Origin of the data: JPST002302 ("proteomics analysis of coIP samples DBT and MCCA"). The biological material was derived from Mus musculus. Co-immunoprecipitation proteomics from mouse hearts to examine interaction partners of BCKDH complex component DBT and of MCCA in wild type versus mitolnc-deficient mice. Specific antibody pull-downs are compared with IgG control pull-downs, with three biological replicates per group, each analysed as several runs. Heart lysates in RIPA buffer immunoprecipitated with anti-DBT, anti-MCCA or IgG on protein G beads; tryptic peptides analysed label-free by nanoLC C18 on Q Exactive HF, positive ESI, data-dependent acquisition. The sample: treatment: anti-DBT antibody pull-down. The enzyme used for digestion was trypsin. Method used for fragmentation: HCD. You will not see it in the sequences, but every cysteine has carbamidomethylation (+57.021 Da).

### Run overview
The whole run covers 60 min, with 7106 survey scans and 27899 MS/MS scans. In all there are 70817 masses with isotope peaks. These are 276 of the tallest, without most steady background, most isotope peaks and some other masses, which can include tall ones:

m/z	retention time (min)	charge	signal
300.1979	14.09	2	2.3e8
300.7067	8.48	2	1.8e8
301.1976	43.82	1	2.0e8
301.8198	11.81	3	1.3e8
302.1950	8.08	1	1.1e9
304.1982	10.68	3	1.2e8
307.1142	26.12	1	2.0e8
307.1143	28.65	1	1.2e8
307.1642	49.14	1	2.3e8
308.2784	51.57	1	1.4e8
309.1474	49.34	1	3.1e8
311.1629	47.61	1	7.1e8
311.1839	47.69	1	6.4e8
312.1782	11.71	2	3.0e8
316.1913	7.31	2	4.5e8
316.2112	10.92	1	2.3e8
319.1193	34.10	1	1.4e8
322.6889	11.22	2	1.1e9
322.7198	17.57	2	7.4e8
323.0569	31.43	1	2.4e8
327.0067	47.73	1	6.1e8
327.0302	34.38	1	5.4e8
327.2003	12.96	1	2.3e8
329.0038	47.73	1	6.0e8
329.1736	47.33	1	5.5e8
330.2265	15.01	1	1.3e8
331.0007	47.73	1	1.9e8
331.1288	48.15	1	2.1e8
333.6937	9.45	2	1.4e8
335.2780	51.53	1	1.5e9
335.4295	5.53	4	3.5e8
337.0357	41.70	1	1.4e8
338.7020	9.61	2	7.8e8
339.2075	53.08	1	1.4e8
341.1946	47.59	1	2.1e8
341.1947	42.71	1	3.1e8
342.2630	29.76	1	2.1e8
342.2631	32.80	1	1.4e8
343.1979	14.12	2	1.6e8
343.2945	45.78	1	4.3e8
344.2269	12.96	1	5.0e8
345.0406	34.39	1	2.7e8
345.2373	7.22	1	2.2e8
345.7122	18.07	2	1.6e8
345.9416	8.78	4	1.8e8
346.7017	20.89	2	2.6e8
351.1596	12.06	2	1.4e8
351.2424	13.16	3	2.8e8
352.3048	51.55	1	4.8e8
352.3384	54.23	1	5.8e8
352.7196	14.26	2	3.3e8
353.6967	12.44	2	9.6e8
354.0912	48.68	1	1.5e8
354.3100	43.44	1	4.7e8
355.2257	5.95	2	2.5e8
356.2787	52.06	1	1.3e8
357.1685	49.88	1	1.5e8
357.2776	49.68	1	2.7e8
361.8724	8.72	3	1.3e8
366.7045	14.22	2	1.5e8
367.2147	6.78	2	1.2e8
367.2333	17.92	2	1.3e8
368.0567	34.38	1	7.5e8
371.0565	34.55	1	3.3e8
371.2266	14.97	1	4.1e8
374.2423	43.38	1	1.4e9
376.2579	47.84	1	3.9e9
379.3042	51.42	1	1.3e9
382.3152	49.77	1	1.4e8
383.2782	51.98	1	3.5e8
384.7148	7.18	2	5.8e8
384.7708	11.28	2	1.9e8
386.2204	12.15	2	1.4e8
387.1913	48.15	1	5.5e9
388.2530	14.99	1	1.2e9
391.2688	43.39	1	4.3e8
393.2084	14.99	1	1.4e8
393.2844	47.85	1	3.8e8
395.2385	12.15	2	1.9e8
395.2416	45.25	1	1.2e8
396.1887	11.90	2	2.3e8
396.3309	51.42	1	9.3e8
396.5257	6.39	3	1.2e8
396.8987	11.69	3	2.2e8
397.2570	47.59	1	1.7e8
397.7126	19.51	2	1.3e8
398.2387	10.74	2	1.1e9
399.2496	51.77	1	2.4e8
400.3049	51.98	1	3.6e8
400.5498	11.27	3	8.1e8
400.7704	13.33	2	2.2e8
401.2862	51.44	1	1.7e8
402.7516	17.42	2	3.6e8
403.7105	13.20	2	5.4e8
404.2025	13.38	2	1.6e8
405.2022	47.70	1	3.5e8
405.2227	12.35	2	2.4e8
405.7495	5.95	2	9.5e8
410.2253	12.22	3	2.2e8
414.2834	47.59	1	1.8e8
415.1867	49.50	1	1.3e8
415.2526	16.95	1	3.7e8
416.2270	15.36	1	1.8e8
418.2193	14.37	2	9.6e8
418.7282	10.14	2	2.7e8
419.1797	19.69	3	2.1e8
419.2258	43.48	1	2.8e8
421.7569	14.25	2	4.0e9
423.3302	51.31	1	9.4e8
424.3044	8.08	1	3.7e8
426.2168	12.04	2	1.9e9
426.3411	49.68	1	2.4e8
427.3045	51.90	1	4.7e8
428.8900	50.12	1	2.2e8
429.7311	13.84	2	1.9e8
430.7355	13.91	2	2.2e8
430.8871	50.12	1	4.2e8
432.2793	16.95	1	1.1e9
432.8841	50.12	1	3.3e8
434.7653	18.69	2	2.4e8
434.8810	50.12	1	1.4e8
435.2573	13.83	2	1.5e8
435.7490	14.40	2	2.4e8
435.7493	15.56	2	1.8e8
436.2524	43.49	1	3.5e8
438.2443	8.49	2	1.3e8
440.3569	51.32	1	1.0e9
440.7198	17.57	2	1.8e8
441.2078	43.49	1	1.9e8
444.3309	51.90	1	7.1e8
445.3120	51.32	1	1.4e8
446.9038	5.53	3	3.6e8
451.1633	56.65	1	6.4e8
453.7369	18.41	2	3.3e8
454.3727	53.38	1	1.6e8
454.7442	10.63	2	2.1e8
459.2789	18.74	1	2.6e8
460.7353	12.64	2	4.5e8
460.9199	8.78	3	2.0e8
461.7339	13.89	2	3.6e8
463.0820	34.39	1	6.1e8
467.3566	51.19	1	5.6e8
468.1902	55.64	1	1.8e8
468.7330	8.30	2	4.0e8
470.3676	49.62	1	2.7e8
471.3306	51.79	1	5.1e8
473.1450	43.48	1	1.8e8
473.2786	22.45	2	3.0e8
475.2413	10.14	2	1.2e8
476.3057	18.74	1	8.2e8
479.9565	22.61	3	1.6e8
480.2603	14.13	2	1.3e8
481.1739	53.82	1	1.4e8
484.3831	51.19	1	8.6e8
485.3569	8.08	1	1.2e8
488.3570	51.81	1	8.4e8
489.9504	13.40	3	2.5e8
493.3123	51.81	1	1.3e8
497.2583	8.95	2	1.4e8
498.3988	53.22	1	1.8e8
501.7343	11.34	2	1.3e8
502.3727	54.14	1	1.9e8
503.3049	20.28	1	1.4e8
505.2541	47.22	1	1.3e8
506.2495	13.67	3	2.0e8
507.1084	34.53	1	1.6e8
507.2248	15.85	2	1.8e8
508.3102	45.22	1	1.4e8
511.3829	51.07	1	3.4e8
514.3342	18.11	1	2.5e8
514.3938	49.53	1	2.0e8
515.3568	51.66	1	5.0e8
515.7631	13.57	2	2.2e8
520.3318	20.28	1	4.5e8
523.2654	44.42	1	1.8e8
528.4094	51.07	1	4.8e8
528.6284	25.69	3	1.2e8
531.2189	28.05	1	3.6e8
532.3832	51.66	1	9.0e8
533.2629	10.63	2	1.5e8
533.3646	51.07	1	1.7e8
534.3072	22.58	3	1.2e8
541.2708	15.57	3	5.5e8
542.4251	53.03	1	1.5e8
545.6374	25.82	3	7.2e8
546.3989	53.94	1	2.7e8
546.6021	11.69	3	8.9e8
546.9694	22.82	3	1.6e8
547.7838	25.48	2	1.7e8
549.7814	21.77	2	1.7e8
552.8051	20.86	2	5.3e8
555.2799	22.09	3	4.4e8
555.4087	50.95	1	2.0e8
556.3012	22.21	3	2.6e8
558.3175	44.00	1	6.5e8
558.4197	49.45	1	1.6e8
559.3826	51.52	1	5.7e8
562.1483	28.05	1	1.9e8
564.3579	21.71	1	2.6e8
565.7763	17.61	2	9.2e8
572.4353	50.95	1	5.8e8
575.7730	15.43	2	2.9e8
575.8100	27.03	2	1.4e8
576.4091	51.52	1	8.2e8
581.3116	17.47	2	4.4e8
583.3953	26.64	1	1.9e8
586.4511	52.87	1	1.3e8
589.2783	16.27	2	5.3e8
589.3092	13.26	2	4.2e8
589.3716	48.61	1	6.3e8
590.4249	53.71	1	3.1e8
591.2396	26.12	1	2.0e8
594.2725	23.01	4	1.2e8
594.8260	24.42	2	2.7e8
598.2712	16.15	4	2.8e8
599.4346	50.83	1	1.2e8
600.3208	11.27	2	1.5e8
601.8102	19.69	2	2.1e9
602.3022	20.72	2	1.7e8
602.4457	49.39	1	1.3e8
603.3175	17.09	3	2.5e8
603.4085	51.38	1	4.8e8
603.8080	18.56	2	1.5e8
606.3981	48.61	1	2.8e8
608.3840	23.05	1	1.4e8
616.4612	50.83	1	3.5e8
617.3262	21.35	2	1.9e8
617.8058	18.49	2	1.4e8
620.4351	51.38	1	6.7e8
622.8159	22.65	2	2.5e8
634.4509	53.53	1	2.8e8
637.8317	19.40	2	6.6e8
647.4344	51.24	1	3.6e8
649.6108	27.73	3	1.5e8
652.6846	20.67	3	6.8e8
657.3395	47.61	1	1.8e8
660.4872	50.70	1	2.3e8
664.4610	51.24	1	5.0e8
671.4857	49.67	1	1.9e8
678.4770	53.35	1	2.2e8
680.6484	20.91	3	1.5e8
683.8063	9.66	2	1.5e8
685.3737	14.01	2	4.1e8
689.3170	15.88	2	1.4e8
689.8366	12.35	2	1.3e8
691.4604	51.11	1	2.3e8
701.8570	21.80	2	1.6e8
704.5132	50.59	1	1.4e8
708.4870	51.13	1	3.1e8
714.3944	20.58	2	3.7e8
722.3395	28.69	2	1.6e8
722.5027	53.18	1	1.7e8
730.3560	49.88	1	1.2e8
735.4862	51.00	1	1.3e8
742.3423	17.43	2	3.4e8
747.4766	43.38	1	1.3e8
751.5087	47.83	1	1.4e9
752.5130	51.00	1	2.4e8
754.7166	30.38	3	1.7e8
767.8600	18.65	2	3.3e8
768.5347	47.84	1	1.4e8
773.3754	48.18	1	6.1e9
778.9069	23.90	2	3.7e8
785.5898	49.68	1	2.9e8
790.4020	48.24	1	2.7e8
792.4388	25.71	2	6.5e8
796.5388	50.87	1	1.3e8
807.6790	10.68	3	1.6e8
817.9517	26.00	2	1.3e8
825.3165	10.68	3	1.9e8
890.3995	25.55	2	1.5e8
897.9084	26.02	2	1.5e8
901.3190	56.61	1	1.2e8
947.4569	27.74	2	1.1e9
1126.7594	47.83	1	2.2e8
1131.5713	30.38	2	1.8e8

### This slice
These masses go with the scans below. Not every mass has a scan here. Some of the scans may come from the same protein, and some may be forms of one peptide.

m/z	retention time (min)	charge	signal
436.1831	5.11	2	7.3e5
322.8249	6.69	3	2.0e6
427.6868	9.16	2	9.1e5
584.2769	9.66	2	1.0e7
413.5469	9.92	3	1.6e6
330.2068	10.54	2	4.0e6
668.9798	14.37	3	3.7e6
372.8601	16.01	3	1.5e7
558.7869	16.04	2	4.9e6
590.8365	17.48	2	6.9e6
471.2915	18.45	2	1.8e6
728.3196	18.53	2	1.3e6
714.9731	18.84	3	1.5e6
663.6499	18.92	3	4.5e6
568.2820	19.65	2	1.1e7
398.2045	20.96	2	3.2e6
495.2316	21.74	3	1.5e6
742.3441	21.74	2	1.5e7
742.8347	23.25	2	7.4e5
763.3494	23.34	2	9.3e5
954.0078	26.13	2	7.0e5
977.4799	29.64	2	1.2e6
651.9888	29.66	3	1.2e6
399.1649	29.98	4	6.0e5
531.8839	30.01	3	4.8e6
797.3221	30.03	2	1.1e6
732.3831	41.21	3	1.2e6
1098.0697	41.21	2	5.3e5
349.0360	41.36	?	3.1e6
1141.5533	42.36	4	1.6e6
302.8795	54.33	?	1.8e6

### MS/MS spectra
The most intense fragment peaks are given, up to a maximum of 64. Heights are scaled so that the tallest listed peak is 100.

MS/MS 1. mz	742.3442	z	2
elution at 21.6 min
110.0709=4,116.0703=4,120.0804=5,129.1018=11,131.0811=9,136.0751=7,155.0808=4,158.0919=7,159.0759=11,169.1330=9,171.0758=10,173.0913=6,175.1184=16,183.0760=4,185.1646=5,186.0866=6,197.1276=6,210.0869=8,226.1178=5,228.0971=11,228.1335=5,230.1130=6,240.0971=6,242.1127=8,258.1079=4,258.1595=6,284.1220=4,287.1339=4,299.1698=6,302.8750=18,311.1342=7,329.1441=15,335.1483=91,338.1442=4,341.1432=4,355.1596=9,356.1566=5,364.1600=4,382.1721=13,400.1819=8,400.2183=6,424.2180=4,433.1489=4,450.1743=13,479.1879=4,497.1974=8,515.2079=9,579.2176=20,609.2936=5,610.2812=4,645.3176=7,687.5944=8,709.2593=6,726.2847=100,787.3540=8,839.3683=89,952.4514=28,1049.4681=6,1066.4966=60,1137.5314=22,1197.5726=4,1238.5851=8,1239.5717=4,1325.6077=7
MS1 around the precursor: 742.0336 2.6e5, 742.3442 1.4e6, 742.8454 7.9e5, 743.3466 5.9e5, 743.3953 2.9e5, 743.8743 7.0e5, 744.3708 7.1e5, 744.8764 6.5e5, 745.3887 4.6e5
Top candidate: ASSTANLIFEDCR (0.99)
Protein: Short-chain specific acyl-CoA dehydrogenase, mitochondrial (Acads, Q07417)
Peak labels:
* 726.28 = y5
* 335.15 = y2
* 839.37 = y6
* 1066.50 = y8
* 952.45 = y7
* 1137.53 = y9
* 579.22 = y4
* 175.12 = y1
* 329.14 = b4-H2O
* 450.17 = y3
* 159.08 = b2
* 228.10 = b3-H2O
* 131.08 = a2
* 515.21 = b6-NH3
* 1238.59 = y10
* 400.18 = b5-H2O
* 158.09 = y1-NH3
* 645.32 = b7
* 1325.61 = y11
* 173.09 = internal-TA
* 400.22 = internal-TANL
* 186.09 = internal-AN
* 709.26 = y5-NH3
* 299.17 = internal-ANL
* 1049.47 = y8-NH3
* 120.08 = Imm-F
* 228.13 = internal-NL
* 287.13 = internal-TAN
* 433.15 = y3-NH3
* 155.08 = internal-TA-H2O

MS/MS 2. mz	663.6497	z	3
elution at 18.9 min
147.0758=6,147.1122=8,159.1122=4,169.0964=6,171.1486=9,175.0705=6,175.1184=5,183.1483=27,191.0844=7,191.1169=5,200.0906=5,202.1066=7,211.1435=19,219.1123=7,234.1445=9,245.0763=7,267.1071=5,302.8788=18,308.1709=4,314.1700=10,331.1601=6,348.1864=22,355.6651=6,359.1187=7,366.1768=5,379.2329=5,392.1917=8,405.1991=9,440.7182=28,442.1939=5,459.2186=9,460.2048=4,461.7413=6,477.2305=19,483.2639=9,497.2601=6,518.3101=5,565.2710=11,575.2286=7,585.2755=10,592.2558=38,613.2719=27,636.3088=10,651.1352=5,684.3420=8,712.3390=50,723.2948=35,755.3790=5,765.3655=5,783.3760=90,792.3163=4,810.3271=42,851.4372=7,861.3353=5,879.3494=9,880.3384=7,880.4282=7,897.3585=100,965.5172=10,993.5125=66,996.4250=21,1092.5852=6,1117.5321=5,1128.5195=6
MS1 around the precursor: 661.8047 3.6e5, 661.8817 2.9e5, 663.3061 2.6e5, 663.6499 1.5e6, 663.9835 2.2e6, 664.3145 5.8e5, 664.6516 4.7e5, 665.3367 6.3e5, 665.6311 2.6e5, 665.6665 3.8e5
Top candidate: FAQEHVAPLVSSMDENSK (0.99)
Protein: Short/branched chain specific acyl-CoA dehydrogenase, mitochondrial (Acadsb, Q9DBL1)
Peak labels:
* 897.36 = y8
* 783.38 = b7
* 993.51 = b9
* 712.34 = b6
* 810.33 = y7
* 592.26 = y5
* 723.29 = y6
* 440.72 = b8 2+
* 613.27 = b5
* 183.15 = internal-PL-CO
* 348.19 = y3
* 996.43 = y9
* 477.23 = y4
* 211.14 = internal-PL
* 585.28 = a5
* 965.52 = a9
* 234.14 = y2
* 879.35 = y8-H2O
* 459.22 = y4-H2O
* 684.34 = a6
* 147.11 = y1
* 392.19 = b7 2+
* 575.23 = y5-NH3
* 880.43 = b8
* 219.11 = b2
* 359.12 = internal-DEN
* 880.34 = y8-NH3
* 245.08 = internal-DE
* 1092.59 = b10
* 331.16 = y3-NH3
* 169.10 = internal-AP
* 175.07 = internal-SS
* 497.26 = b9 2+
* 147.08 = internal-SS-CO
* 191.12 = a2
* 366.18 = internal-EHV
* 267.11 = internal-EH
* 765.37 = b7-H2O
* 755.38 = a7
* 792.32 = y7-H2O
* 308.17 = internal-HVA
* 460.20 = y4-NH3

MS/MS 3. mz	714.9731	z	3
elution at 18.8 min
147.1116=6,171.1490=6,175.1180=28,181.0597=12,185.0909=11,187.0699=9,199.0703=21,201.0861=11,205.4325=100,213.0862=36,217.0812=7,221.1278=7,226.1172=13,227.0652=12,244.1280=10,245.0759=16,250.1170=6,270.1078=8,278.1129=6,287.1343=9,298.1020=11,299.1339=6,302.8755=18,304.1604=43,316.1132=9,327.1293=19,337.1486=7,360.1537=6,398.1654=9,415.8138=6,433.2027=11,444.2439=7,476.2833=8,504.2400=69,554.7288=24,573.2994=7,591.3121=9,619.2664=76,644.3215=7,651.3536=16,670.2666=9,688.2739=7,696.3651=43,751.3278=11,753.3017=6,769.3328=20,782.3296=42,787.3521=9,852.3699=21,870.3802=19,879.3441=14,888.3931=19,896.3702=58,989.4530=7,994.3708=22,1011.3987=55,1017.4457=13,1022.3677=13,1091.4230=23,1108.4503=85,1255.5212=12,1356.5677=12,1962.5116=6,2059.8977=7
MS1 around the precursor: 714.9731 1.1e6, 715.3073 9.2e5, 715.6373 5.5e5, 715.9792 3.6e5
Top candidate: EDAEDKVTFPDNYDAEER (0.99)
Protein: Inactive ADP-ribosyltransferase ARH2 (Adprhl1, Q8BGK2)
Peak labels:
* 1108.45 = y9
* 619.27 = y5
* 504.24 = y4
* 896.37 = y7
* 1011.40 = y8
* 304.16 = y2
* 782.33 = y6
* 213.09 = internal-PD
* 175.12 = y1
* 554.73 = y9 2+
* 1091.42 = y9-NH3
* 994.37 = y8-NH3
* 769.33 = b7-H2O
* 870.38 = b8-H2O
* 327.13 = internal-PDN
* 888.39 = b8
* 245.08 = b2
* 879.34 = y7-NH3
* 1017.45 = b9-H2O
* 1255.52 = y10
* 227.07 = b2-H2O
* 1356.57 = y11
* 201.09 = internal-AE
* 185.09 = internal-PD-CO
* 433.20 = y3
* 298.10 = b3-H2O
* 244.13 = internal-DK
* 287.13 = y2-NH3
* 316.11 = b3
* 670.27 = b6-H2O
* 187.07 = internal-DA
* 787.35 = b7
* 476.28 = internal-KVTF
* 444.24 = internal-DKVT
* 217.08 = a2
* 688.27 = b6
* 250.12 = internal-NY-CO
* 278.11 = internal-NY
* 360.15 = internal-FPD

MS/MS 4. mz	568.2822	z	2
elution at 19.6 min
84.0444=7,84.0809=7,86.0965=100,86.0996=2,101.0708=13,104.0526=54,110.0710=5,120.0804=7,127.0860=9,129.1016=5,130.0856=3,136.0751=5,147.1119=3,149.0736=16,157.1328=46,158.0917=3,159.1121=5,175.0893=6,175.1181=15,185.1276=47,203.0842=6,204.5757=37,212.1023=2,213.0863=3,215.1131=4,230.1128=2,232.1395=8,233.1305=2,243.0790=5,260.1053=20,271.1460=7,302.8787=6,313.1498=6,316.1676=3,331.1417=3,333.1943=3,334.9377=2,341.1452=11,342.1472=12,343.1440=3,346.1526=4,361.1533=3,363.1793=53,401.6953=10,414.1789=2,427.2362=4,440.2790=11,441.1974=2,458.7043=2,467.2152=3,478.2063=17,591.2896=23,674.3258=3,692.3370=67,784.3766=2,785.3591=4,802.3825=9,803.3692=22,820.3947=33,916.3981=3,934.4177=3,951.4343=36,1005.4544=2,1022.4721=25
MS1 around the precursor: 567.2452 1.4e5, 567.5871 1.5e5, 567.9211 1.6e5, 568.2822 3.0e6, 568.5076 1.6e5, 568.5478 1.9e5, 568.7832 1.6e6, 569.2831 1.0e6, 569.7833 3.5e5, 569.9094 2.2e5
Top candidate: IAMQTLDMGR (0.99)
Protein: Short-chain specific acyl-CoA dehydrogenase, mitochondrial (Acads, Q07417)
Peak labels:
* 86.10 = Imm-L/I
* 692.34 = y6
* 104.05 = Imm-M
* 363.18 = y3
* 185.13 = b2
* 157.13 = a2
* 951.43 = y8
* 820.39 = y7
* 1022.47 = y9
* 591.29 = y5
* 803.37 = y7-NH3
* 260.11 = internal-MQ
* 478.21 = y4
* 175.12 = y1
* 101.07 = Imm-Q
* 401.70 = y7-H2O 2+
* 802.38 = y7-H2O
* 232.14 = y2
* 84.04 = Imm-Q-NH3
* 203.08 = internal-AM
* 175.09 = internal-AM-CO
* 346.15 = y3-NH3
* 215.11 = y2-NH3
* 343.14 = internal-MQT-H2O
* 331.14 = internal-AMQ
* 158.09 = y1-NH3
* 674.33 = y6-H2O
* 361.15 = internal-MQT
* 467.22 = y8-H2O 2+
* 316.17 = b3
* 230.11 = internal-QT
* 212.10 = internal-QT-H2O
* 1005.45 = y9-NH3

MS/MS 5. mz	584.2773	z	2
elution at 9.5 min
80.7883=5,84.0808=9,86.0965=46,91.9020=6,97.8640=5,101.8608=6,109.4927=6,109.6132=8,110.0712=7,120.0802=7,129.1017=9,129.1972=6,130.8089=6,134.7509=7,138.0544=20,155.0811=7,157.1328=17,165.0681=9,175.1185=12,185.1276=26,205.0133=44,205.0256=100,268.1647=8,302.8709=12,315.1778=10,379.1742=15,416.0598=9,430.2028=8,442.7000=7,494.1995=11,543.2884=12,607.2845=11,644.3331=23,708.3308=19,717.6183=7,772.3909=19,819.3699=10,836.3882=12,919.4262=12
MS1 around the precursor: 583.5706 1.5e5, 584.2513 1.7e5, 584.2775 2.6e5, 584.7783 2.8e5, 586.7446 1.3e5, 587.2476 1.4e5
Top candidate: IAM[Oxidation]QTLDM[Oxidation]GR (0.99)
Protein: Short-chain specific acyl-CoA dehydrogenase, mitochondrial (Acads, Q07417)
Peak labels:
* 86.10 = Imm-L/I
* 185.13 = b2
* 644.33 = y6-CH4SO
* 708.33 = y6
* 772.39 = y7-CH4SO
* 157.13 = a2
* 379.17 = y3
* 175.12 = y1
* 836.39 = y7
* 919.43 = y8-CH4SO
* 543.29 = y5-CH4SO
* 607.28 = y5
* 494.20 = y4
* 819.37 = y7-NH3
* 315.18 = y3-CH4SO
* 430.20 = y4-CH4SO
* 268.16 = b3-CH4SO

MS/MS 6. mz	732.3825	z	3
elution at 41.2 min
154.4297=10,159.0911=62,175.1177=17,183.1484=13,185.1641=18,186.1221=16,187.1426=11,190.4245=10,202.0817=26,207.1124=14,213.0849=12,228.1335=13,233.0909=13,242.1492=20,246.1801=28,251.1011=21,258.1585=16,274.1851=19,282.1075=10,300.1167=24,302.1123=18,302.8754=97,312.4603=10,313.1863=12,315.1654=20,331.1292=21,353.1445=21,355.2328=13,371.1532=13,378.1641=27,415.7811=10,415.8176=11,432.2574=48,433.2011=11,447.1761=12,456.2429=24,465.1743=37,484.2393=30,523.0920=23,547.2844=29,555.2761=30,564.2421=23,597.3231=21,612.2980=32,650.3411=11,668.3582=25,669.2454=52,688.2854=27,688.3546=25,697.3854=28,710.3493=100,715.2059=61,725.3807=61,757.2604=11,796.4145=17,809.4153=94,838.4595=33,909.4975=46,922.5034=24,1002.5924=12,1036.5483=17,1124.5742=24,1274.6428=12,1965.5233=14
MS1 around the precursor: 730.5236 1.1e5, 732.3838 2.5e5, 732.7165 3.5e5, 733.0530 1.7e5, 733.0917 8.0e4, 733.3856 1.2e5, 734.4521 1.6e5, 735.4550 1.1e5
Top candidate: LPDSALAGLAYSNLVYDWVK (0.99)
Protein: Protein-cysteine N-palmitoyltransferase HHAT-like protein (Hhatl, Q9D1G3)
Peak labels:
* 710.35 = y5
* 809.42 = y6
* 159.09 = Imm-W
* 725.38 = b8
* 432.26 = y3
* 909.50 = b10
* 465.17 = internal-YDW
* 838.46 = b9
* 484.24 = b5
* 555.28 = internal-PDSALA
* 547.28 = y4
* 697.39 = a8
* 246.18 = y2
* 378.16 = internal-VYD
* 668.36 = b7
* 300.12 = internal-PDS
* 456.24 = a5
* 922.50 = y7
* 564.24 = internal-VYDW
* 597.32 = b6
* 242.15 = internal-LAG
* 315.17 = internal-SNL
* 1036.55 = y8
* 371.15 = internal-PDSA
* 183.15 = a2
* 355.23 = internal-LAGL
* 313.19 = internal-ALAG
* 650.34 = b7-H2O
* 282.11 = internal-PDS-H2O

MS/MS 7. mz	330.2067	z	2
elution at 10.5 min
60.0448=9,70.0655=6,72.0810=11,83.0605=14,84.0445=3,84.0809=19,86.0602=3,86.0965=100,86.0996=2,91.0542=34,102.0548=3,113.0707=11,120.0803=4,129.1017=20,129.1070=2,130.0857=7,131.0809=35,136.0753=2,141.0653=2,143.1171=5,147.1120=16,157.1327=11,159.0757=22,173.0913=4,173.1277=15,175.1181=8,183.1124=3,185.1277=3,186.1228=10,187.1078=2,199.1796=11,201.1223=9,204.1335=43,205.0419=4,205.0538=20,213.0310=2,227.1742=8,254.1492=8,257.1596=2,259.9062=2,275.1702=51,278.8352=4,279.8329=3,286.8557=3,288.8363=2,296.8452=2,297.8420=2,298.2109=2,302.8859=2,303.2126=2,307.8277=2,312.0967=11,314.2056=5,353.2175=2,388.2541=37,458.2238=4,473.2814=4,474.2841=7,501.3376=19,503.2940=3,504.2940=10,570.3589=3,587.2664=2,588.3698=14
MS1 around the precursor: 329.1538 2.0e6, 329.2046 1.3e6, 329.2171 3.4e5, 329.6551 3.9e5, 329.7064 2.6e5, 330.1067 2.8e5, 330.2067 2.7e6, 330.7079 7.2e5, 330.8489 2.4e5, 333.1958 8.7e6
Top candidate: ASLLAGK (0.99)
Protein: Acyl-coenzyme A thioesterase 2, mitochondrial (Acot2, Q9QYR9) (or a close relative)
Peak labels:
* 86.10 = Imm-L/I
* 275.17 = y3
* 204.13 = y2
* 388.25 = y4
* 131.08 = a2
* 159.08 = b2
* 129.10 = y1-H2O
* 84.08 = Imm-K-NH3
* 501.34 = y5
* 147.11 = y1
* 173.13 = internal-SL-CO
* 588.37 = y6
* 199.18 = internal-LL-CO
* 157.13 = internal-LA-CO
* 186.12 = y2-H2O
* 60.04 = Imm-S
* 201.12 = internal-SL
* 227.17 = internal-LL
* 254.15 = b3-H2O
* 130.09 = y1-NH3
* 314.21 = internal-SLL
* 185.13 = internal-LA
* 183.11 = internal-SL-H2O
* 570.36 = y6-H2O
* 298.21 = internal-LLA
* 141.07 = b2-H2O
* 257.16 = y3-H2O
* 187.11 = y2-NH3

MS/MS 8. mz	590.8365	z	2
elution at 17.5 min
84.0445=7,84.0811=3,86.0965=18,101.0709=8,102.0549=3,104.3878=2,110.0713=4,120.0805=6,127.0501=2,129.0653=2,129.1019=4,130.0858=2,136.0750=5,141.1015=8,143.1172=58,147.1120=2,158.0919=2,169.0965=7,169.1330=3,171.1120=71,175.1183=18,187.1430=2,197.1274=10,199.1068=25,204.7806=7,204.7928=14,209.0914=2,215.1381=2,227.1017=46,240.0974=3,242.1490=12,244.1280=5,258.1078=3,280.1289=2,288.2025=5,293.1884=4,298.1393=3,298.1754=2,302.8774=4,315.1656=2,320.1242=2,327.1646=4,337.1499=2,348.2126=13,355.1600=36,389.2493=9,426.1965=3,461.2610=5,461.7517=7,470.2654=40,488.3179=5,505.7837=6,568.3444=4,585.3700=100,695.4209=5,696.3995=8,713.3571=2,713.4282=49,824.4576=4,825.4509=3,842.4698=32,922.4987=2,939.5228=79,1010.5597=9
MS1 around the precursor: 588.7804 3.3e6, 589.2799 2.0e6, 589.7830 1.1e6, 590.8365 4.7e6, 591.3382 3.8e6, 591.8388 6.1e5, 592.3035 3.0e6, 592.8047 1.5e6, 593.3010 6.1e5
Top candidate: GLAPEQPVTLR (0.99)
Protein: Acyl-coenzyme A thioesterase 2, mitochondrial (Acot2, Q9QYR9) (or a close relative)
Peak labels:
* 585.37 = y5
* 939.52 = y8
* 171.11 = b2
* 143.12 = a2
* 713.43 = y6
* 227.10 = internal-PE
* 470.27 = y8 2+
* 355.16 = internal-PEQ
* 842.47 = y7
* 199.11 = internal-PE-CO
* 175.12 = y1
* 86.10 = Imm-L/I
* 348.21 = y6-H2O 2+
* 242.15 = b3
* 197.13 = internal-PV
* 1010.56 = y9
* 389.25 = y3
* 101.07 = Imm-Q
* 141.10 = internal-AP-CO
* 696.40 = y6-NH3
* 169.10 = internal-AP
* 84.04 = Imm-E-H2O
* 461.75 = y8-NH3 2+
* 505.78 = y9 2+
* 695.42 = y6-H2O
* 461.26 = y8-H2O 2+
* 488.32 = y4
* 288.20 = y2
* 293.19 = y5 2+
* 824.46 = y7-H2O
* 568.34 = y5-NH3
* 169.13 = internal-PV-CO
* 240.10 = internal-EQ-H2O
* 258.11 = internal-EQ
* 298.14 = internal-APE
* 426.20 = internal-APEQ
* 102.05 = Imm-E
* 825.45 = y7-NH3
* 337.15 = internal-PEQ-H2O
* 922.50 = y8-NH3
* 187.14 = internal-TL-CO
* 209.09 = internal-PE-H2O
* 215.14 = internal-TL
* 298.18 = internal-PVT
* 158.09 = y1-NH3
* 280.13 = internal-APE-H2O

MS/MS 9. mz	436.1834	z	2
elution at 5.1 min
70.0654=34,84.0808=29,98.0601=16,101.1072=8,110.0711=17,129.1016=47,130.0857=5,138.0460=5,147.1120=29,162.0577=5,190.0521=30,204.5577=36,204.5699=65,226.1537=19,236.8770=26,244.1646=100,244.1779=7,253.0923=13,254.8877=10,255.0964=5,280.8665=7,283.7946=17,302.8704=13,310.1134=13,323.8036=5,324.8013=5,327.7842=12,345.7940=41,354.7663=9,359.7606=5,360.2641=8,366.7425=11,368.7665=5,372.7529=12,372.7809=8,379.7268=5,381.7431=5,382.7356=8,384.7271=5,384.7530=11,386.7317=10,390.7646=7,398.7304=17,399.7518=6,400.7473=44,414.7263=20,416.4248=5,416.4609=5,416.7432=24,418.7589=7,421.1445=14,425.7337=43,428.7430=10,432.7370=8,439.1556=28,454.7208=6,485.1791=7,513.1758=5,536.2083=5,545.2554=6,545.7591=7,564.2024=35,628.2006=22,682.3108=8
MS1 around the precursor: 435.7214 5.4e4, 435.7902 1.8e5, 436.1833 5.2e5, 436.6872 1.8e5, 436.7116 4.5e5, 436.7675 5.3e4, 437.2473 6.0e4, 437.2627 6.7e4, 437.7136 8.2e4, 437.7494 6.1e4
Top candidate: [Acetyl]-M[Oxidation]EGHDPK (0.98)
Protein: a variant or close relative of Heterogeneous nuclear ribonucleoprotein A3 (Hnrnpa3, Q8BG05)
Peak labels:
* 244.16 = y2
* 129.10 = y1-H2O
* 564.20 = b5-CH4SO
* 70.07 = Imm-P
* 190.05 = b1
* 84.08 = Imm-K-NH3
* 147.11 = y1
* 439.16 = internal-EGHD
* 628.20 = b5
* 226.15 = y2-H2O
* 110.07 = Imm-H
* 310.11 = internal-GHD
* 101.11 = Imm-K
* 682.31 = y6
* 485.18 = a4
* 130.09 = y1-NH3
* 162.06 = a1
* 513.18 = b4
* 255.10 = b2-CH4SO

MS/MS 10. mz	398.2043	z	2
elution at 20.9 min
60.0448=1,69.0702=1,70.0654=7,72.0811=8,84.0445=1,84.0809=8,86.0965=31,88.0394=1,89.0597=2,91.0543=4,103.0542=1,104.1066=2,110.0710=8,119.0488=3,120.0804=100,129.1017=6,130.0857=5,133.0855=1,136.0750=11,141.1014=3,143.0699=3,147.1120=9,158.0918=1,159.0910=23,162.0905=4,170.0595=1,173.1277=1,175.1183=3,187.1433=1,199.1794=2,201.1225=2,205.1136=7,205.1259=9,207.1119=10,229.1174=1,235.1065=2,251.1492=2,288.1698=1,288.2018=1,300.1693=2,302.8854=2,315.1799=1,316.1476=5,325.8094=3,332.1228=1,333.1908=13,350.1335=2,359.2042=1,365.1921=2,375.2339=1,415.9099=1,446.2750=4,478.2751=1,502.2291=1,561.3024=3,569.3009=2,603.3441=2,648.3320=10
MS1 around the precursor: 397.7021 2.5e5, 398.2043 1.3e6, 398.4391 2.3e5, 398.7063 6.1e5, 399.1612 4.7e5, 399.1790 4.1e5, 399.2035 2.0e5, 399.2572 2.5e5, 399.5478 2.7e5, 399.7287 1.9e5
Top candidate: no peptide assigned

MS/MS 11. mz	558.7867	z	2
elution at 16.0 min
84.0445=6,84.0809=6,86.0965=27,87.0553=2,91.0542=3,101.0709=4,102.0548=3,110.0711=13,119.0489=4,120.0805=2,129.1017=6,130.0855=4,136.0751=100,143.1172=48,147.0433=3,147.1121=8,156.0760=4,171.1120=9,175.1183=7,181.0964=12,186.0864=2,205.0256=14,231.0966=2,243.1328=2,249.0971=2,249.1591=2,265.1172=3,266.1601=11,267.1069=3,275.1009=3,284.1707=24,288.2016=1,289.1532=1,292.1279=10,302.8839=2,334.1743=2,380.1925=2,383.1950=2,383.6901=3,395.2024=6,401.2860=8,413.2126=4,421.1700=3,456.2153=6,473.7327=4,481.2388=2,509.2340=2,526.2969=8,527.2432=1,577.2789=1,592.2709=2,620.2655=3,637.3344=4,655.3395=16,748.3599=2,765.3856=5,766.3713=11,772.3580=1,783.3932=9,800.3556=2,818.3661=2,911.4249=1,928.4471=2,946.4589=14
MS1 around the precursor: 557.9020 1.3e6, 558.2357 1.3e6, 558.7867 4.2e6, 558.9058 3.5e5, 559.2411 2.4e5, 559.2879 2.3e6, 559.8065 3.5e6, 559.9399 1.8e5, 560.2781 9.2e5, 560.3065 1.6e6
Top candidate: GLYQELEHK (0.99)
Protein: Inactive ADP-ribosyltransferase ARH2 (Adprhl1, Q8BGK2)
Peak labels:
* 136.08 = Imm-Y
* 143.12 = a2
* 86.10 = Imm-L/I
* 284.17 = y2
* 655.34 = y5
* 946.46 = y7
* 110.07 = Imm-H
* 766.37 = y6-NH3
* 266.16 = y2-H2O
* 292.13 = internal-YQ
* 171.11 = b2
* 783.39 = y6
* 147.11 = y1
* 526.30 = y4
* 84.08 = Imm-K-NH3
* 129.10 = y1-H2O
* 395.20 = y3-H2O
* 84.04 = Imm-E-H2O
* 765.39 = y6-H2O
* 413.21 = y3
* 130.09 = y1-NH3
* 473.73 = y7 2+
* 101.07 = Imm-Q
* 267.11 = internal-EH
* 383.69 = y6-NH3 2+
* 102.05 = Imm-E
* 421.17 = internal-YQE
* 334.17 = b3
* 509.23 = internal-ELEH
* 249.10 = internal-EH-H2O
* 928.45 = y7-H2O
* 243.13 = internal-EL
* 383.20 = y6-H2O 2+
* 380.19 = internal-LEH

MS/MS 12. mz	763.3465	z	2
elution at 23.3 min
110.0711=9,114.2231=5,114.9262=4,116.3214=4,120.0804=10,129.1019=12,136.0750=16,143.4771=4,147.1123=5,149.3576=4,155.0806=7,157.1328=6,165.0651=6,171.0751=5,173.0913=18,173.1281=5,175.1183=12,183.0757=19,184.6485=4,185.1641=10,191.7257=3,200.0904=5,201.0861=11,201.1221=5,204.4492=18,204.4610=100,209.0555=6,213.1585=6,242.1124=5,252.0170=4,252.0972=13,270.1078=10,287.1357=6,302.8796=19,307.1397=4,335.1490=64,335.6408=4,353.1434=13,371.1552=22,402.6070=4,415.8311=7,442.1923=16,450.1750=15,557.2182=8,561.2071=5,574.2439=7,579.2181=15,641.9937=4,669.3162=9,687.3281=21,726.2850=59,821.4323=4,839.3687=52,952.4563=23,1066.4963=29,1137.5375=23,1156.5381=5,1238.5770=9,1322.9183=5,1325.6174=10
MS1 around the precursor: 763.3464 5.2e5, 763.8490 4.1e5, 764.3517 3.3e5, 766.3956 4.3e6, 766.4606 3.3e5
Relative to scan 1, the neutral mass is about 42.00 Da heavier. Recurring here: that scan's y4, y5, y6, y7, y8, y9, y10 and y11. Shifted by that mass: scan 1's b2 to 201.09, b7 to 687.33.
Top candidate: [Acetyl]-ASSTANLIFEDCR (0.85)
Protein: Short-chain specific acyl-CoA dehydrogenase, mitochondrial (Acads, Q07417)
Peak labels:
* 335.15 = y2
* 726.29 = y5
* 839.37 = y6
* 1066.50 = y8
* 952.46 = y7
* 1137.54 = y9
* 371.16 = b4-H2O
* 687.33 = b7
* 183.08 = b2-H2O
* 173.09 = a2
* 442.19 = b5-H2O
* 579.22 = y4
* 450.18 = y3
* 175.12 = y1
* 201.09 = b2
* 270.11 = b3-H2O
* 1325.62 = y11
* 120.08 = Imm-F
* 1238.58 = y10
* 669.32 = b7-H2O
* 557.22 = b6-NH3
* 574.24 = b6
* 287.14 = internal-TAN
* 561.21 = y4-H2O

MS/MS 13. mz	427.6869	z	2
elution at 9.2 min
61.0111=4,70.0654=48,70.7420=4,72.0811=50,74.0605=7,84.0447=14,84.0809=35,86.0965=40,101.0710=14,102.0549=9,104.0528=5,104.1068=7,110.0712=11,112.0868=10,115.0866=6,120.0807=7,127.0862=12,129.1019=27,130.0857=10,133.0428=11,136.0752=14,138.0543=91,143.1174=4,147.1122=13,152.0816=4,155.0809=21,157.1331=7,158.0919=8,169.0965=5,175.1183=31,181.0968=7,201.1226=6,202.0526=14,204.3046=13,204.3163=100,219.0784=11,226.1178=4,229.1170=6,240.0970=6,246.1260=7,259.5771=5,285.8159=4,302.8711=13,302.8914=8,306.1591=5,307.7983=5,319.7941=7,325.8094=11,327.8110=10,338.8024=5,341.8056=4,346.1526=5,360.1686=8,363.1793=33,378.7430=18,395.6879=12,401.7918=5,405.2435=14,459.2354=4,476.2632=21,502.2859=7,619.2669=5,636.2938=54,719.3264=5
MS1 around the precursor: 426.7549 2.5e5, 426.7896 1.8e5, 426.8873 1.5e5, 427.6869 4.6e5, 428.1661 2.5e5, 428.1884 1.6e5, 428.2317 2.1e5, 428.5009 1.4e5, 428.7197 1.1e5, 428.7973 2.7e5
Top candidate: AM[Oxidation]CIGMR (0.99)
Protein: Inactive ADP-ribosyltransferase ARH2 (Adprhl1, Q8BGK2)
Peak labels:
* 636.29 = y5
* 86.10 = Imm-L/I
* 363.18 = y3
* 175.12 = y1
* 476.26 = y4
* 155.08 = b2-CH4SO
* 395.69 = precursor-CH4SO 2+
* 133.04 = Imm-C(cam)
* 219.08 = b2
* 112.09 = Imm-R-NH3
* 158.09 = y1-NH3
* 104.05 = Imm-M
* 619.27 = y5-NH3
* 719.33 = y6-CH4SO
* 346.15 = y3-NH3
* 306.16 = y2
* 459.24 = y4-NH3

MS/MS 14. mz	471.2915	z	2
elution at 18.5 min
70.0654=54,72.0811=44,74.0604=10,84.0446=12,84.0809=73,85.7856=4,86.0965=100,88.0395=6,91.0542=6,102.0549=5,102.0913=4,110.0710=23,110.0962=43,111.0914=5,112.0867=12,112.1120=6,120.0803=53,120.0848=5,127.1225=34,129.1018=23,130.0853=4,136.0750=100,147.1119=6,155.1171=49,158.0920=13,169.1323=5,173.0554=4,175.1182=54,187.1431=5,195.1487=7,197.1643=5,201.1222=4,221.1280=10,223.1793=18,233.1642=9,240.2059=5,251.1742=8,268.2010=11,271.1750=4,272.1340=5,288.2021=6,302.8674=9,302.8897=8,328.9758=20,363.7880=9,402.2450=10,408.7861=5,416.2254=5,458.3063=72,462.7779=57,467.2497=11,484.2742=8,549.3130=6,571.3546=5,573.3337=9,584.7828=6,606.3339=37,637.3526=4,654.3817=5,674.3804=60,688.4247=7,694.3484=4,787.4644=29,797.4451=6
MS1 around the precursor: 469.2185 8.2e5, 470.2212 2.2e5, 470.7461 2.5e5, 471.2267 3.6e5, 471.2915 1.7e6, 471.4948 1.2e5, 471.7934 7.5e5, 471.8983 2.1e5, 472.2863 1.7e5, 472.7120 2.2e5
Top candidate: [Delta:H(2)C(2)]-KLTDIGIR (0.90)
Protein: a variant or close relative of Long-chain specific acyl-CoA dehydrogenase, mitochondrial (Acadl, P51174)
Peak labels:
* 86.10 = Imm-L/I
* 84.08 = Imm-K-NH3
* 458.31 = y4
* 674.38 = y6
* 462.78 = precursor-NH3 2+
* 175.12 = y1
* 155.12 = b1
* 127.12 = a1
* 787.46 = y7
* 158.09 = y1-NH3
* 112.09 = Imm-R-NH3
* 268.20 = b2
* 467.25 = b4-NH3
* 74.06 = Imm-T
* 573.33 = y5
* 251.17 = b2-NH3
* 484.27 = b4
* 88.04 = Imm-D
* 288.20 = y2
* 654.38 = b6
* 240.21 = a2
* 271.18 = y2-NH3
* 637.35 = b6-NH3

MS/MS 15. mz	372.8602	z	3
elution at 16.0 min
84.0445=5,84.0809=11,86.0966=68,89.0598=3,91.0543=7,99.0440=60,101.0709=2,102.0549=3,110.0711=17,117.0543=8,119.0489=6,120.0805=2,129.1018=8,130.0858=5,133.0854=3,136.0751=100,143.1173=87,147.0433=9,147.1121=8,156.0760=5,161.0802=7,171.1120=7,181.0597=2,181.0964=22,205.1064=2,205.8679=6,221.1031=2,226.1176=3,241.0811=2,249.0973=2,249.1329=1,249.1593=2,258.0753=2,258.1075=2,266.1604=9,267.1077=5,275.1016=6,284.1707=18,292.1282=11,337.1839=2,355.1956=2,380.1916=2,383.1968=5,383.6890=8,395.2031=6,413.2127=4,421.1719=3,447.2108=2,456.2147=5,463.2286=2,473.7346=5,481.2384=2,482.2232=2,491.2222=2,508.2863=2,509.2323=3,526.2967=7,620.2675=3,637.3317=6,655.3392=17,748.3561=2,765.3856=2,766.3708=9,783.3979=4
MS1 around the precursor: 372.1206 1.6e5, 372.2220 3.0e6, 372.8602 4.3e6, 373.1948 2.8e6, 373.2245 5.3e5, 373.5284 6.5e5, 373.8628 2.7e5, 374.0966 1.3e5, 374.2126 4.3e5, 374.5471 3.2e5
The same neutral mass as scan 11, in a different charge state and at about the same time. The peaks in common include that scan's b2, y1, y2, y3, y4, y5, y6 and y7 2+.
Top candidate: GLYQELEHK (0.99)
Protein: Inactive ADP-ribosyltransferase ARH2 (Adprhl1, Q8BGK2)
Peak labels:
* 136.08 = Imm-Y
* 143.12 = a2
* 86.10 = Imm-L/I
* 284.17 = y2
* 110.07 = Imm-H
* 655.34 = y5
* 84.08 = Imm-K-NH3
* 292.13 = internal-YQ
* 766.37 = y6-NH3
* 266.16 = y2-H2O
* 383.69 = y6-NH3 2+
* 147.11 = y1
* 129.10 = y1-H2O
* 171.11 = b2
* 526.30 = y4
* 637.33 = y5-H2O
* 395.20 = y3-H2O
* 383.20 = y6-H2O 2+
* 267.11 = internal-EH
* 84.04 = Imm-E-H2O
* 473.73 = y7 2+
* 130.09 = y1-NH3
* 783.40 = y6
* 413.21 = y3
* 509.23 = internal-ELEH
* 102.05 = Imm-E
* 421.17 = internal-YQE
* 249.10 = internal-EH-H2O
* 765.39 = y6-H2O
* 258.11 = internal-QE
* 380.19 = internal-LEH
* 101.07 = Imm-Q
* 508.29 = y4-H2O

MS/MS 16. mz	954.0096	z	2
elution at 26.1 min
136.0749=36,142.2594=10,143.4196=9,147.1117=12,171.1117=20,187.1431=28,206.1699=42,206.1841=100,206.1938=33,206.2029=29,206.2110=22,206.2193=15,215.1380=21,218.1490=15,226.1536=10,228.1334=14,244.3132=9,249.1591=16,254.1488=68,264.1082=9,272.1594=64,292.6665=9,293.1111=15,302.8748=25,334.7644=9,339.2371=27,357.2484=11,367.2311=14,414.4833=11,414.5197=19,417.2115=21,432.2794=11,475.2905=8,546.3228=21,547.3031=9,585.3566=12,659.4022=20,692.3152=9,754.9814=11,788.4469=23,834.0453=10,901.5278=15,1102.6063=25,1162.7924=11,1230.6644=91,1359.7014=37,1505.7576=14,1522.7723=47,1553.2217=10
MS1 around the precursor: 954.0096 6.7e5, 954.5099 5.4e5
Top candidate: IGTIYEGASNIQ[Deamidated]LNTIAK (0.98)
Protein: Short/branched chain specific acyl-CoA dehydrogenase, mitochondrial (Acadsb, Q9DBL1)
Peak labels:
* 1230.66 = y12
* 254.15 = b3-H2O
* 272.16 = b3
* 1522.77 = y14
* 1359.70 = y13
* 136.07 = Imm-Y
* 187.14 = internal-TI-CO
* 1102.61 = y10
* 788.45 = y7
* 546.32 = y5
* 215.14 = internal-TI
* 171.11 = b2
* 659.40 = y6
* 218.15 = y2
* 293.11 = internal-YE
* 901.53 = y8
* 367.23 = b4-H2O
* 228.13 = internal-NI
* 147.11 = y1
* 432.28 = y4

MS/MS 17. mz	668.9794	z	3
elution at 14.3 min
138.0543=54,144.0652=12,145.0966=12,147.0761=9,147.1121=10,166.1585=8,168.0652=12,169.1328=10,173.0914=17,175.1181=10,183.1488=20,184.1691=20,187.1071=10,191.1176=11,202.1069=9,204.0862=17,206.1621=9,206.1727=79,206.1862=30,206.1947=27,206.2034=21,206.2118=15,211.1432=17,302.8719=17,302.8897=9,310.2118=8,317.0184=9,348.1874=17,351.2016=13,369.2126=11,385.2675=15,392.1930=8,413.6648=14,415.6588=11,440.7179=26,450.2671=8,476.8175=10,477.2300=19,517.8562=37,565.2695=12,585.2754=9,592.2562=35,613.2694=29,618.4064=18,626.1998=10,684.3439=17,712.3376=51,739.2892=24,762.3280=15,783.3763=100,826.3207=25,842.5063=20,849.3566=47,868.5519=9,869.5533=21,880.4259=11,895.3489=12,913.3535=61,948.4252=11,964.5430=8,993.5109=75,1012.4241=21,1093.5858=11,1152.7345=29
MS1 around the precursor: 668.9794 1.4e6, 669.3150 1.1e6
Compared with scan 2, the neutral mass is about 15.99 Da heavier. Shared peaks include scan 2's b7 2+, b8, b8 2+, b9, y1, y3, y4 and y5. Moved by the same mass: that scan's y6 to 739.29, y7 to 826.32, y8 to 913.35, y9 to 1012.42.
Top candidate: FAQEHVAPLVSSM[Oxidation]DENSK (0.99)
Protein: Short/branched chain specific acyl-CoA dehydrogenase, mitochondrial (Acadsb, Q9DBL1)
Peak labels:
* 783.38 = b7
* 993.51 = b9
* 913.35 = y8
* 712.34 = b6
* 849.36 = y8-CH4SO
* 592.26 = y5
* 613.27 = b5
* 440.72 = b8 2+
* 826.32 = y7
* 739.29 = y6
* 1012.42 = y9
* 183.15 = internal-PL-CO
* 477.23 = y4
* 211.14 = internal-PL
* 348.19 = y3
* 684.34 = a6
* 762.33 = y7-CH4SO
* 413.66 = y7 2+
* 895.35 = y8-H2O
* 948.43 = y9-CH4SO
* 880.43 = b8
* 191.12 = a2
* 187.11 = internal-VS
* 147.11 = y1
* 585.28 = a5
* 310.21 = internal-PLV
* 392.19 = b7 2+

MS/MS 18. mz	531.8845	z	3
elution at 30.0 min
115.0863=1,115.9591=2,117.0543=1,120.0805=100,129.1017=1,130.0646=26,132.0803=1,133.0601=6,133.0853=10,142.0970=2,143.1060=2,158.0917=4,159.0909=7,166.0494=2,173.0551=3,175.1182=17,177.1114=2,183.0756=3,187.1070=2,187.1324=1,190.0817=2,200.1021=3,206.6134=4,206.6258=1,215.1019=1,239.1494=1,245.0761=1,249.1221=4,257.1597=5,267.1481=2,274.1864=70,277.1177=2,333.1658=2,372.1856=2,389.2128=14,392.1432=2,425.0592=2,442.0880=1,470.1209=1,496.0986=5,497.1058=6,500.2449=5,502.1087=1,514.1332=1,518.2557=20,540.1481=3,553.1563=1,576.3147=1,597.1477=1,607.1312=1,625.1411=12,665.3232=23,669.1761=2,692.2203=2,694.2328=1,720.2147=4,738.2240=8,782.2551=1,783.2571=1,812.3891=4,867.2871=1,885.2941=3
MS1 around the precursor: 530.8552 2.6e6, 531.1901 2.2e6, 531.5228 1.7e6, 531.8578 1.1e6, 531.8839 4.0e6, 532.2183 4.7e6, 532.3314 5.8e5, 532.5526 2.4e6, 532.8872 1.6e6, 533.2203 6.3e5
Top candidate: AQDTAELFFEDVR, carrying an iron(III) ion in place of three protons (+52.911 Da) at an undetermined site (0.90)
Protein: Long-chain specific acyl-CoA dehydrogenase, mitochondrial (Acadl, P51174)
Peak labels:
* 120.08 = Imm-F
* 274.19 = y2
* 665.32 = y5
* 518.26 = y4
* 175.12 = y1
* 389.21 = y3
* 500.24 = y4-H2O
* 257.16 = y2-NH3
* 812.39 = y6
* 158.09 = y1-NH3
* 249.12 = internal-FE-CO
* 183.08 = b2-NH3
* 200.10 = b2
* 392.14 = internal-FED
* 277.12 = internal-FE
* 333.17 = y5 2+
* 372.19 = y3-NH3
* 187.11 = internal-DV-CO
* 783.26 = b7 isotope
* 782.26 = b7
* 215.10 = internal-DV
* 245.08 = internal-ED

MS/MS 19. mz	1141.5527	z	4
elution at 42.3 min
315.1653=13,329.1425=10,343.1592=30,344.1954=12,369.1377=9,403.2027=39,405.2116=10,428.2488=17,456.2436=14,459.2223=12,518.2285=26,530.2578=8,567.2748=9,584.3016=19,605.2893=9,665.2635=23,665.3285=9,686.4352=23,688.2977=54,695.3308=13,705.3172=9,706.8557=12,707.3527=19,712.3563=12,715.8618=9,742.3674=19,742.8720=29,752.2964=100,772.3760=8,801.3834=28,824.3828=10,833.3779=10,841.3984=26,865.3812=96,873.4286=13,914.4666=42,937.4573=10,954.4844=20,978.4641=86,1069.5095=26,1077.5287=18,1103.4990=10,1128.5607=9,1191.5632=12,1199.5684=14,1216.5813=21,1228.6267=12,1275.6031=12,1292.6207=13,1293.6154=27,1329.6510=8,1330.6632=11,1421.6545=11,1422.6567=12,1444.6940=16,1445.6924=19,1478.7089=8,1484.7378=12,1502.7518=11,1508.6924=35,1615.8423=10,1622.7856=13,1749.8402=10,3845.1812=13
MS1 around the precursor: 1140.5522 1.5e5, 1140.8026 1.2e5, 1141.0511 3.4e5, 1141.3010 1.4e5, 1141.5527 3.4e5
Top candidate: VDTLYGEIN[Deamidated]FLKYLFDTELSQIQTHVSDTNVILSM[Oxidation]DNNR (0.25) or VDTLYGEINFLKYLFDTELSQIQTHVSDTNVILSM[Oxidation]DNNR as its M+1 isotope (0.15) or VDTLYGEINFLKYLFDTELSQIQ[Deamidated]THVSDTNVILSM[Oxidation]DNNR (0.10) or VDTLYGEINFLKYLFDTELSQ[Deamidated]IQTHVSDTNVILSM[Oxidation]DNNR (0.10)
Deamidation and a 13C precursor both add about 1 Da.
Protein: Keratin, type II cytoskeletal 1b (Krt77, Q6IFZ6) (or a close relative), a common contaminant, if the peptide is right
Peak labels for the leading candidate:
* 752.30 = y6
* 865.38 = y7
* 978.46 = y8
* 688.30 = y6-CH4SO
* 914.47 = y8-CH4SO
* 403.20 = y3
* 801.38 = y7-CH4SO
* 518.23 = y4
* 665.26 = y5
* 1077.53 = y9
* 428.25 = internal-TNVI
* 873.43 = b8-H2O
* 1292.62 = y11
* 315.17 = internal-TNV
* 1275.60 = y11-NH3
* 1228.63 = y11-CH4SO
* 1191.56 = y10
* 530.26 = y9-H2O 2+

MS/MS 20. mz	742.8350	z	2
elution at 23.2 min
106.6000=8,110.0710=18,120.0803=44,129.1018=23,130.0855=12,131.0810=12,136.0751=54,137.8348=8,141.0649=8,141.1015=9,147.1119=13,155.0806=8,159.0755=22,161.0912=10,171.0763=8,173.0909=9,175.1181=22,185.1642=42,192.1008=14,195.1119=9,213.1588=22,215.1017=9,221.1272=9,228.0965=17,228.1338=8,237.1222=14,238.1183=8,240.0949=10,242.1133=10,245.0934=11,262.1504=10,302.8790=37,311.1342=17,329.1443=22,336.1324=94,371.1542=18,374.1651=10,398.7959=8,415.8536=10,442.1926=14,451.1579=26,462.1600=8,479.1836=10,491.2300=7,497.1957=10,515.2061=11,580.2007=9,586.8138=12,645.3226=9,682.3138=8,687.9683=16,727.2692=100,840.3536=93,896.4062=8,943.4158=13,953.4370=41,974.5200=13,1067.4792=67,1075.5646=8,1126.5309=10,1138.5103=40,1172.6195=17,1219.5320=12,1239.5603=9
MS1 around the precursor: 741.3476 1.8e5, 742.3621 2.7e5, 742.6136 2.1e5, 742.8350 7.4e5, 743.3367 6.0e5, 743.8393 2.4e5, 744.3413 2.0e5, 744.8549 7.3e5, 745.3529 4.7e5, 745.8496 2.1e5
Top candidate: unidentified

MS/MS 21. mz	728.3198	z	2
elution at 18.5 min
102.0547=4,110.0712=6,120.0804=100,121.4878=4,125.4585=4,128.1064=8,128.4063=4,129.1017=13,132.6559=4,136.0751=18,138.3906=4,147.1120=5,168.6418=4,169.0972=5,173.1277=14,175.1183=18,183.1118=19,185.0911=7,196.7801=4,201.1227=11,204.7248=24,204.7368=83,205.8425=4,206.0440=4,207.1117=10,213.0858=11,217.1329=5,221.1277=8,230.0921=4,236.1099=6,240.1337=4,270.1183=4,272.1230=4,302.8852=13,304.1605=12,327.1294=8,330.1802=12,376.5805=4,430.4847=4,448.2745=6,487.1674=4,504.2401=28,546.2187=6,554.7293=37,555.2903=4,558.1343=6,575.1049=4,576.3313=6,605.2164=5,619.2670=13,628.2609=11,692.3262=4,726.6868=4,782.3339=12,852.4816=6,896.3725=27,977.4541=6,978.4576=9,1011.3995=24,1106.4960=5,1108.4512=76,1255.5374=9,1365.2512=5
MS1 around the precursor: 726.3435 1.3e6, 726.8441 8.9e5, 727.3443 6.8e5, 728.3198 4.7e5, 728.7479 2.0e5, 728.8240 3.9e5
Against scan 3, this peptide measures about 687.27 Da lighter. Recurring here: that scan's y2, y4, y5, y6, y7, y8, y9 and y9 2+. Shifted by that mass: that scan's b8 to 201.12 (b2 here).
Top candidate: VTFPDNYDAEER (0.99)
Protein: Inactive ADP-ribosyltransferase ARH2 (Adprhl1, Q8BGK2)
Peak labels:
* 120.08 = Imm-F
* 1108.45 = y9
* 554.73 = y9 2+
* 504.24 = y4
* 896.37 = y7
* 1011.40 = y8
* 183.11 = b2-H2O
* 136.08 = Imm-Y
* 175.12 = y1
* 173.13 = a2
* 619.27 = y5
* 330.18 = b3-H2O
* 304.16 = y2
* 782.33 = y6
* 628.26 = y10 2+
* 201.12 = b2
* 213.09 = internal-PD
* 327.13 = internal-PDN
* 185.09 = internal-PD-CO
* 546.22 = y9-NH3 2+
* 605.22 = internal-PDNYD
* 102.05 = Imm-E

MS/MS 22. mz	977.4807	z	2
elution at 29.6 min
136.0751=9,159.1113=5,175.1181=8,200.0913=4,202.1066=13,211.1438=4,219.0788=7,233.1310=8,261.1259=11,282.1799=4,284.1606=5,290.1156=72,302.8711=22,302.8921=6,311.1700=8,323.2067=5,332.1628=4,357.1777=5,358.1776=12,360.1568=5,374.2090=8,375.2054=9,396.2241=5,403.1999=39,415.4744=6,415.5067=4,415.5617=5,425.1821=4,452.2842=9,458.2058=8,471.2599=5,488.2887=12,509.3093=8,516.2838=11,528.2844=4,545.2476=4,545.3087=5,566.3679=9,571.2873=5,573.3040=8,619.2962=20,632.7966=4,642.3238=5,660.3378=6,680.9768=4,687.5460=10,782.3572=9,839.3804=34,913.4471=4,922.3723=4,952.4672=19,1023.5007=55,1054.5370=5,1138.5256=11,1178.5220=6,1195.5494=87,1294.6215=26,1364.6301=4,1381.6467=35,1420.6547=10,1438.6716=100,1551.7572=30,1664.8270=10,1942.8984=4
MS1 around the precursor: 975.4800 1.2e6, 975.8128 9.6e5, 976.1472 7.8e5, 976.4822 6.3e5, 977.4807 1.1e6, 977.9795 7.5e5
Top candidate: AAM[Oxidation]LLGSVGDALGYGNICR (0.99)
Protein: Inactive ADP-ribosyltransferase ARH2 (Adprhl1, Q8BGK2)
Peak labels:
* 1438.67 = y14
* 1195.55 = y11
* 290.12 = b3
* 1023.50 = y9
* 403.20 = b4
* 1381.65 = y13
* 839.38 = y7
* 1551.76 = y15
* 1294.62 = y12
* 619.30 = y5
* 952.47 = y8
* 488.29 = a5
* 261.13 = internal-M[Oxidation]L
* 516.28 = b5
* 1138.53 = y10
* 1420.65 = y14-H2O
* 1664.83 = y16
* 375.21 = a4
* 136.08 = Imm-Y
* 782.36 = y6
* 452.28 = b5-CH4SO
* 175.12 = y1
* 509.31 = b6-CH4SO
* 573.30 = b6
* 374.21 = internal-M[Oxidation]LL
* 233.13 = internal-M[Oxidation]L-CO
* 219.08 = internal-AM[Oxidation]
* 660.34 = b7
* 1178.52 = y11-NH3
* 642.32 = b7-H2O
* 545.31 = a6
* 357.18 = internal-GDAL
* 545.25 = y4-NH3
* 913.45 = b10-H2O
* 1364.63 = y13-NH3
* 332.16 = internal-AM[Oxidation]L

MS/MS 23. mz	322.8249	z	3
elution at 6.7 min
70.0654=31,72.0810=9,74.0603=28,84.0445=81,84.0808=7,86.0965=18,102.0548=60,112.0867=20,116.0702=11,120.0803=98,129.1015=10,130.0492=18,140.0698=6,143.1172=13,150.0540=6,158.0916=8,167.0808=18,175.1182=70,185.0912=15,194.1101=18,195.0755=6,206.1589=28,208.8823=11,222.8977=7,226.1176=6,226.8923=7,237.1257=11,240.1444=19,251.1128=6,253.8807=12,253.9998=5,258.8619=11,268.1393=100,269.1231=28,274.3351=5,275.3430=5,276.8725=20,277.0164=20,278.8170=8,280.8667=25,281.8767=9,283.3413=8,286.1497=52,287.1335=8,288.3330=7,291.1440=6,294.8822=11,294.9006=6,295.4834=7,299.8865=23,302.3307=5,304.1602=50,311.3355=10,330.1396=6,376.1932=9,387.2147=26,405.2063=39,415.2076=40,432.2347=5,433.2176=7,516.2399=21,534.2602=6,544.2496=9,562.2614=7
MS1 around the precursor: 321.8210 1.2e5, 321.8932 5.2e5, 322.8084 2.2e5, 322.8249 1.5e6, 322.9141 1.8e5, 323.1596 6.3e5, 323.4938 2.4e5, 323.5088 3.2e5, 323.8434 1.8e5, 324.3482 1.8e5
Top candidate: ERFETER (0.99)
Protein: Isoform 5 of LIM domain-binding protein 3 (Ldb3, Q9JKS4-5)
Peak labels:
* 268.14 = b2-H2O
* 120.08 = Imm-F
* 84.04 = Imm-E-H2O
* 175.12 = y1
* 102.05 = a1
* 286.15 = b2
* 304.16 = y2
* 415.21 = b3-H2O
* 405.21 = y3
* 74.06 = Imm-T
* 269.12 = b2-NH3
* 516.24 = y4-H2O
* 112.09 = Imm-R-NH3
* 544.25 = b4-H2O
* 158.09 = y1-NH3
* 287.13 = y2-NH3
* 562.26 = b4
* 433.22 = b3

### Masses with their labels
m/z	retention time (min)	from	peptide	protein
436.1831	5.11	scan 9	[Acetyl]-M[Oxidation]EGHDPK	a variant or close relative of Hnrnpa3
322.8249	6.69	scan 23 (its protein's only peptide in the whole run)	ERFETER	Ldb3 (rests on one peptide)
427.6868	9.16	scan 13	AM[Oxidation]CIGMR	Adprhl1
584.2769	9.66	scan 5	IAM[Oxidation]QTLDM[Oxidation]GR	Acads
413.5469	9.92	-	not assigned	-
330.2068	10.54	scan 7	ASLLAGK	Acot2 (or a close relative)
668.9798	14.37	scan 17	FAQEHVAPLVSSM[Oxidation]DENSK	Acadsb
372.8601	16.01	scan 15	GLYQELEHK	Adprhl1
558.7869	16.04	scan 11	GLYQELEHK	Adprhl1
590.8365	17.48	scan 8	GLAPEQPVTLR	Acot2 (or a close relative)
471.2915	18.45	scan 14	[Delta:H(2)C(2)]-KLTDIGIR	a variant or close relative of Acadl
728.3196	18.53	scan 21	VTFPDNYDAEER	Adprhl1
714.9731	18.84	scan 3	EDAEDKVTFPDNYDAEER	Adprhl1
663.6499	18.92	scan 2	FAQEHVAPLVSSMDENSK	Acadsb
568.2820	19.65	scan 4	IAMQTLDMGR	Acads
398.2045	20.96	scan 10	not assigned	-
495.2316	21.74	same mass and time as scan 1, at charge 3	ASSTANLIFEDCR	Acads
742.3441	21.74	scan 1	ASSTANLIFEDCR	Acads
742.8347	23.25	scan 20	not assigned	-
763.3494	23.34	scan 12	[Acetyl]-ASSTANLIFEDCR	Acads
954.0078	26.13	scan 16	IGTIYEGASNIQ[Deamidated]LNTIAK	Acadsb
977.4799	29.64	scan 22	AAM[Oxidation]LLGSVGDALGYGNICR	Adprhl1
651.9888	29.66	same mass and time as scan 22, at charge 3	AAM[Oxidation]LLGSVGDALGYGNICR	Adprhl1
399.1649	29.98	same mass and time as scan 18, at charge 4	AQDTAELFFEDVR, carrying an iron(III) ion in place of three protons (+52.911 Da) at an undetermined site	Acadl
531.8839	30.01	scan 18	AQDTAELFFEDVR and an iron(III) ion in place of three protons (+52.911 Da), position not fixed by the fragments	Acadl
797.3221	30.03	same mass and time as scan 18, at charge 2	AQDTAELFFEDVR with an iron(III) ion in place of three protons (+52.911 Da); the site is not settled	Acadl
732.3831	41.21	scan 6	LPDSALAGLAYSNLVYDWVK	Hhatl
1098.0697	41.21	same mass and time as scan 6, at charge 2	LPDSALAGLAYSNLVYDWVK	Hhatl
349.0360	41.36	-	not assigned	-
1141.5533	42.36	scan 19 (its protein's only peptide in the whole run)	VDTLYGEIN[Deamidated]FLKYLFDTELSQIQTHVSDTNVILSM[Oxidation]DNNR (only a guess)	Krt77 (or a close relative), a contaminant, if the peptide is right (rests on one peptide)
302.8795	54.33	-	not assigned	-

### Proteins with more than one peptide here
- Scans 1, 4, 5 and 12: 2 peptides of Short-chain specific acyl-CoA dehydrogenase, mitochondrial (Acads, Q07417). These scans cover residues 235-247 and 263-272 of its 412 residues.
- Scans 2, 16 and 17: 2 peptides of Short/branched chain specific acyl-CoA dehydrogenase, mitochondrial (Acadsb, Q9DBL1). These scans cover residues 71-88 and 409-426 of its 432 residues.
- Scans 3, 11, 13, 15, 21 and 22: 5 peptides of Inactive ADP-ribosyltransferase ARH2 (Adprhl1, Q8BGK2). These scans cover residues 6-24, 135-141, 238-255 and 327-335 of its 353 residues.
- Scans 7 and 8: 2 peptides of Acyl-coenzyme A thioesterase 2, mitochondrial (Acot2, Q9QYR9). These scans cover residues 66-76 and 216-222 of its 453 residues. Each could also come from a close relative.
- Scans 14 and 18: 2 peptides of Long-chain specific acyl-CoA dehydrogenase, mitochondrial (Acadl, P51174) or of its close relatives.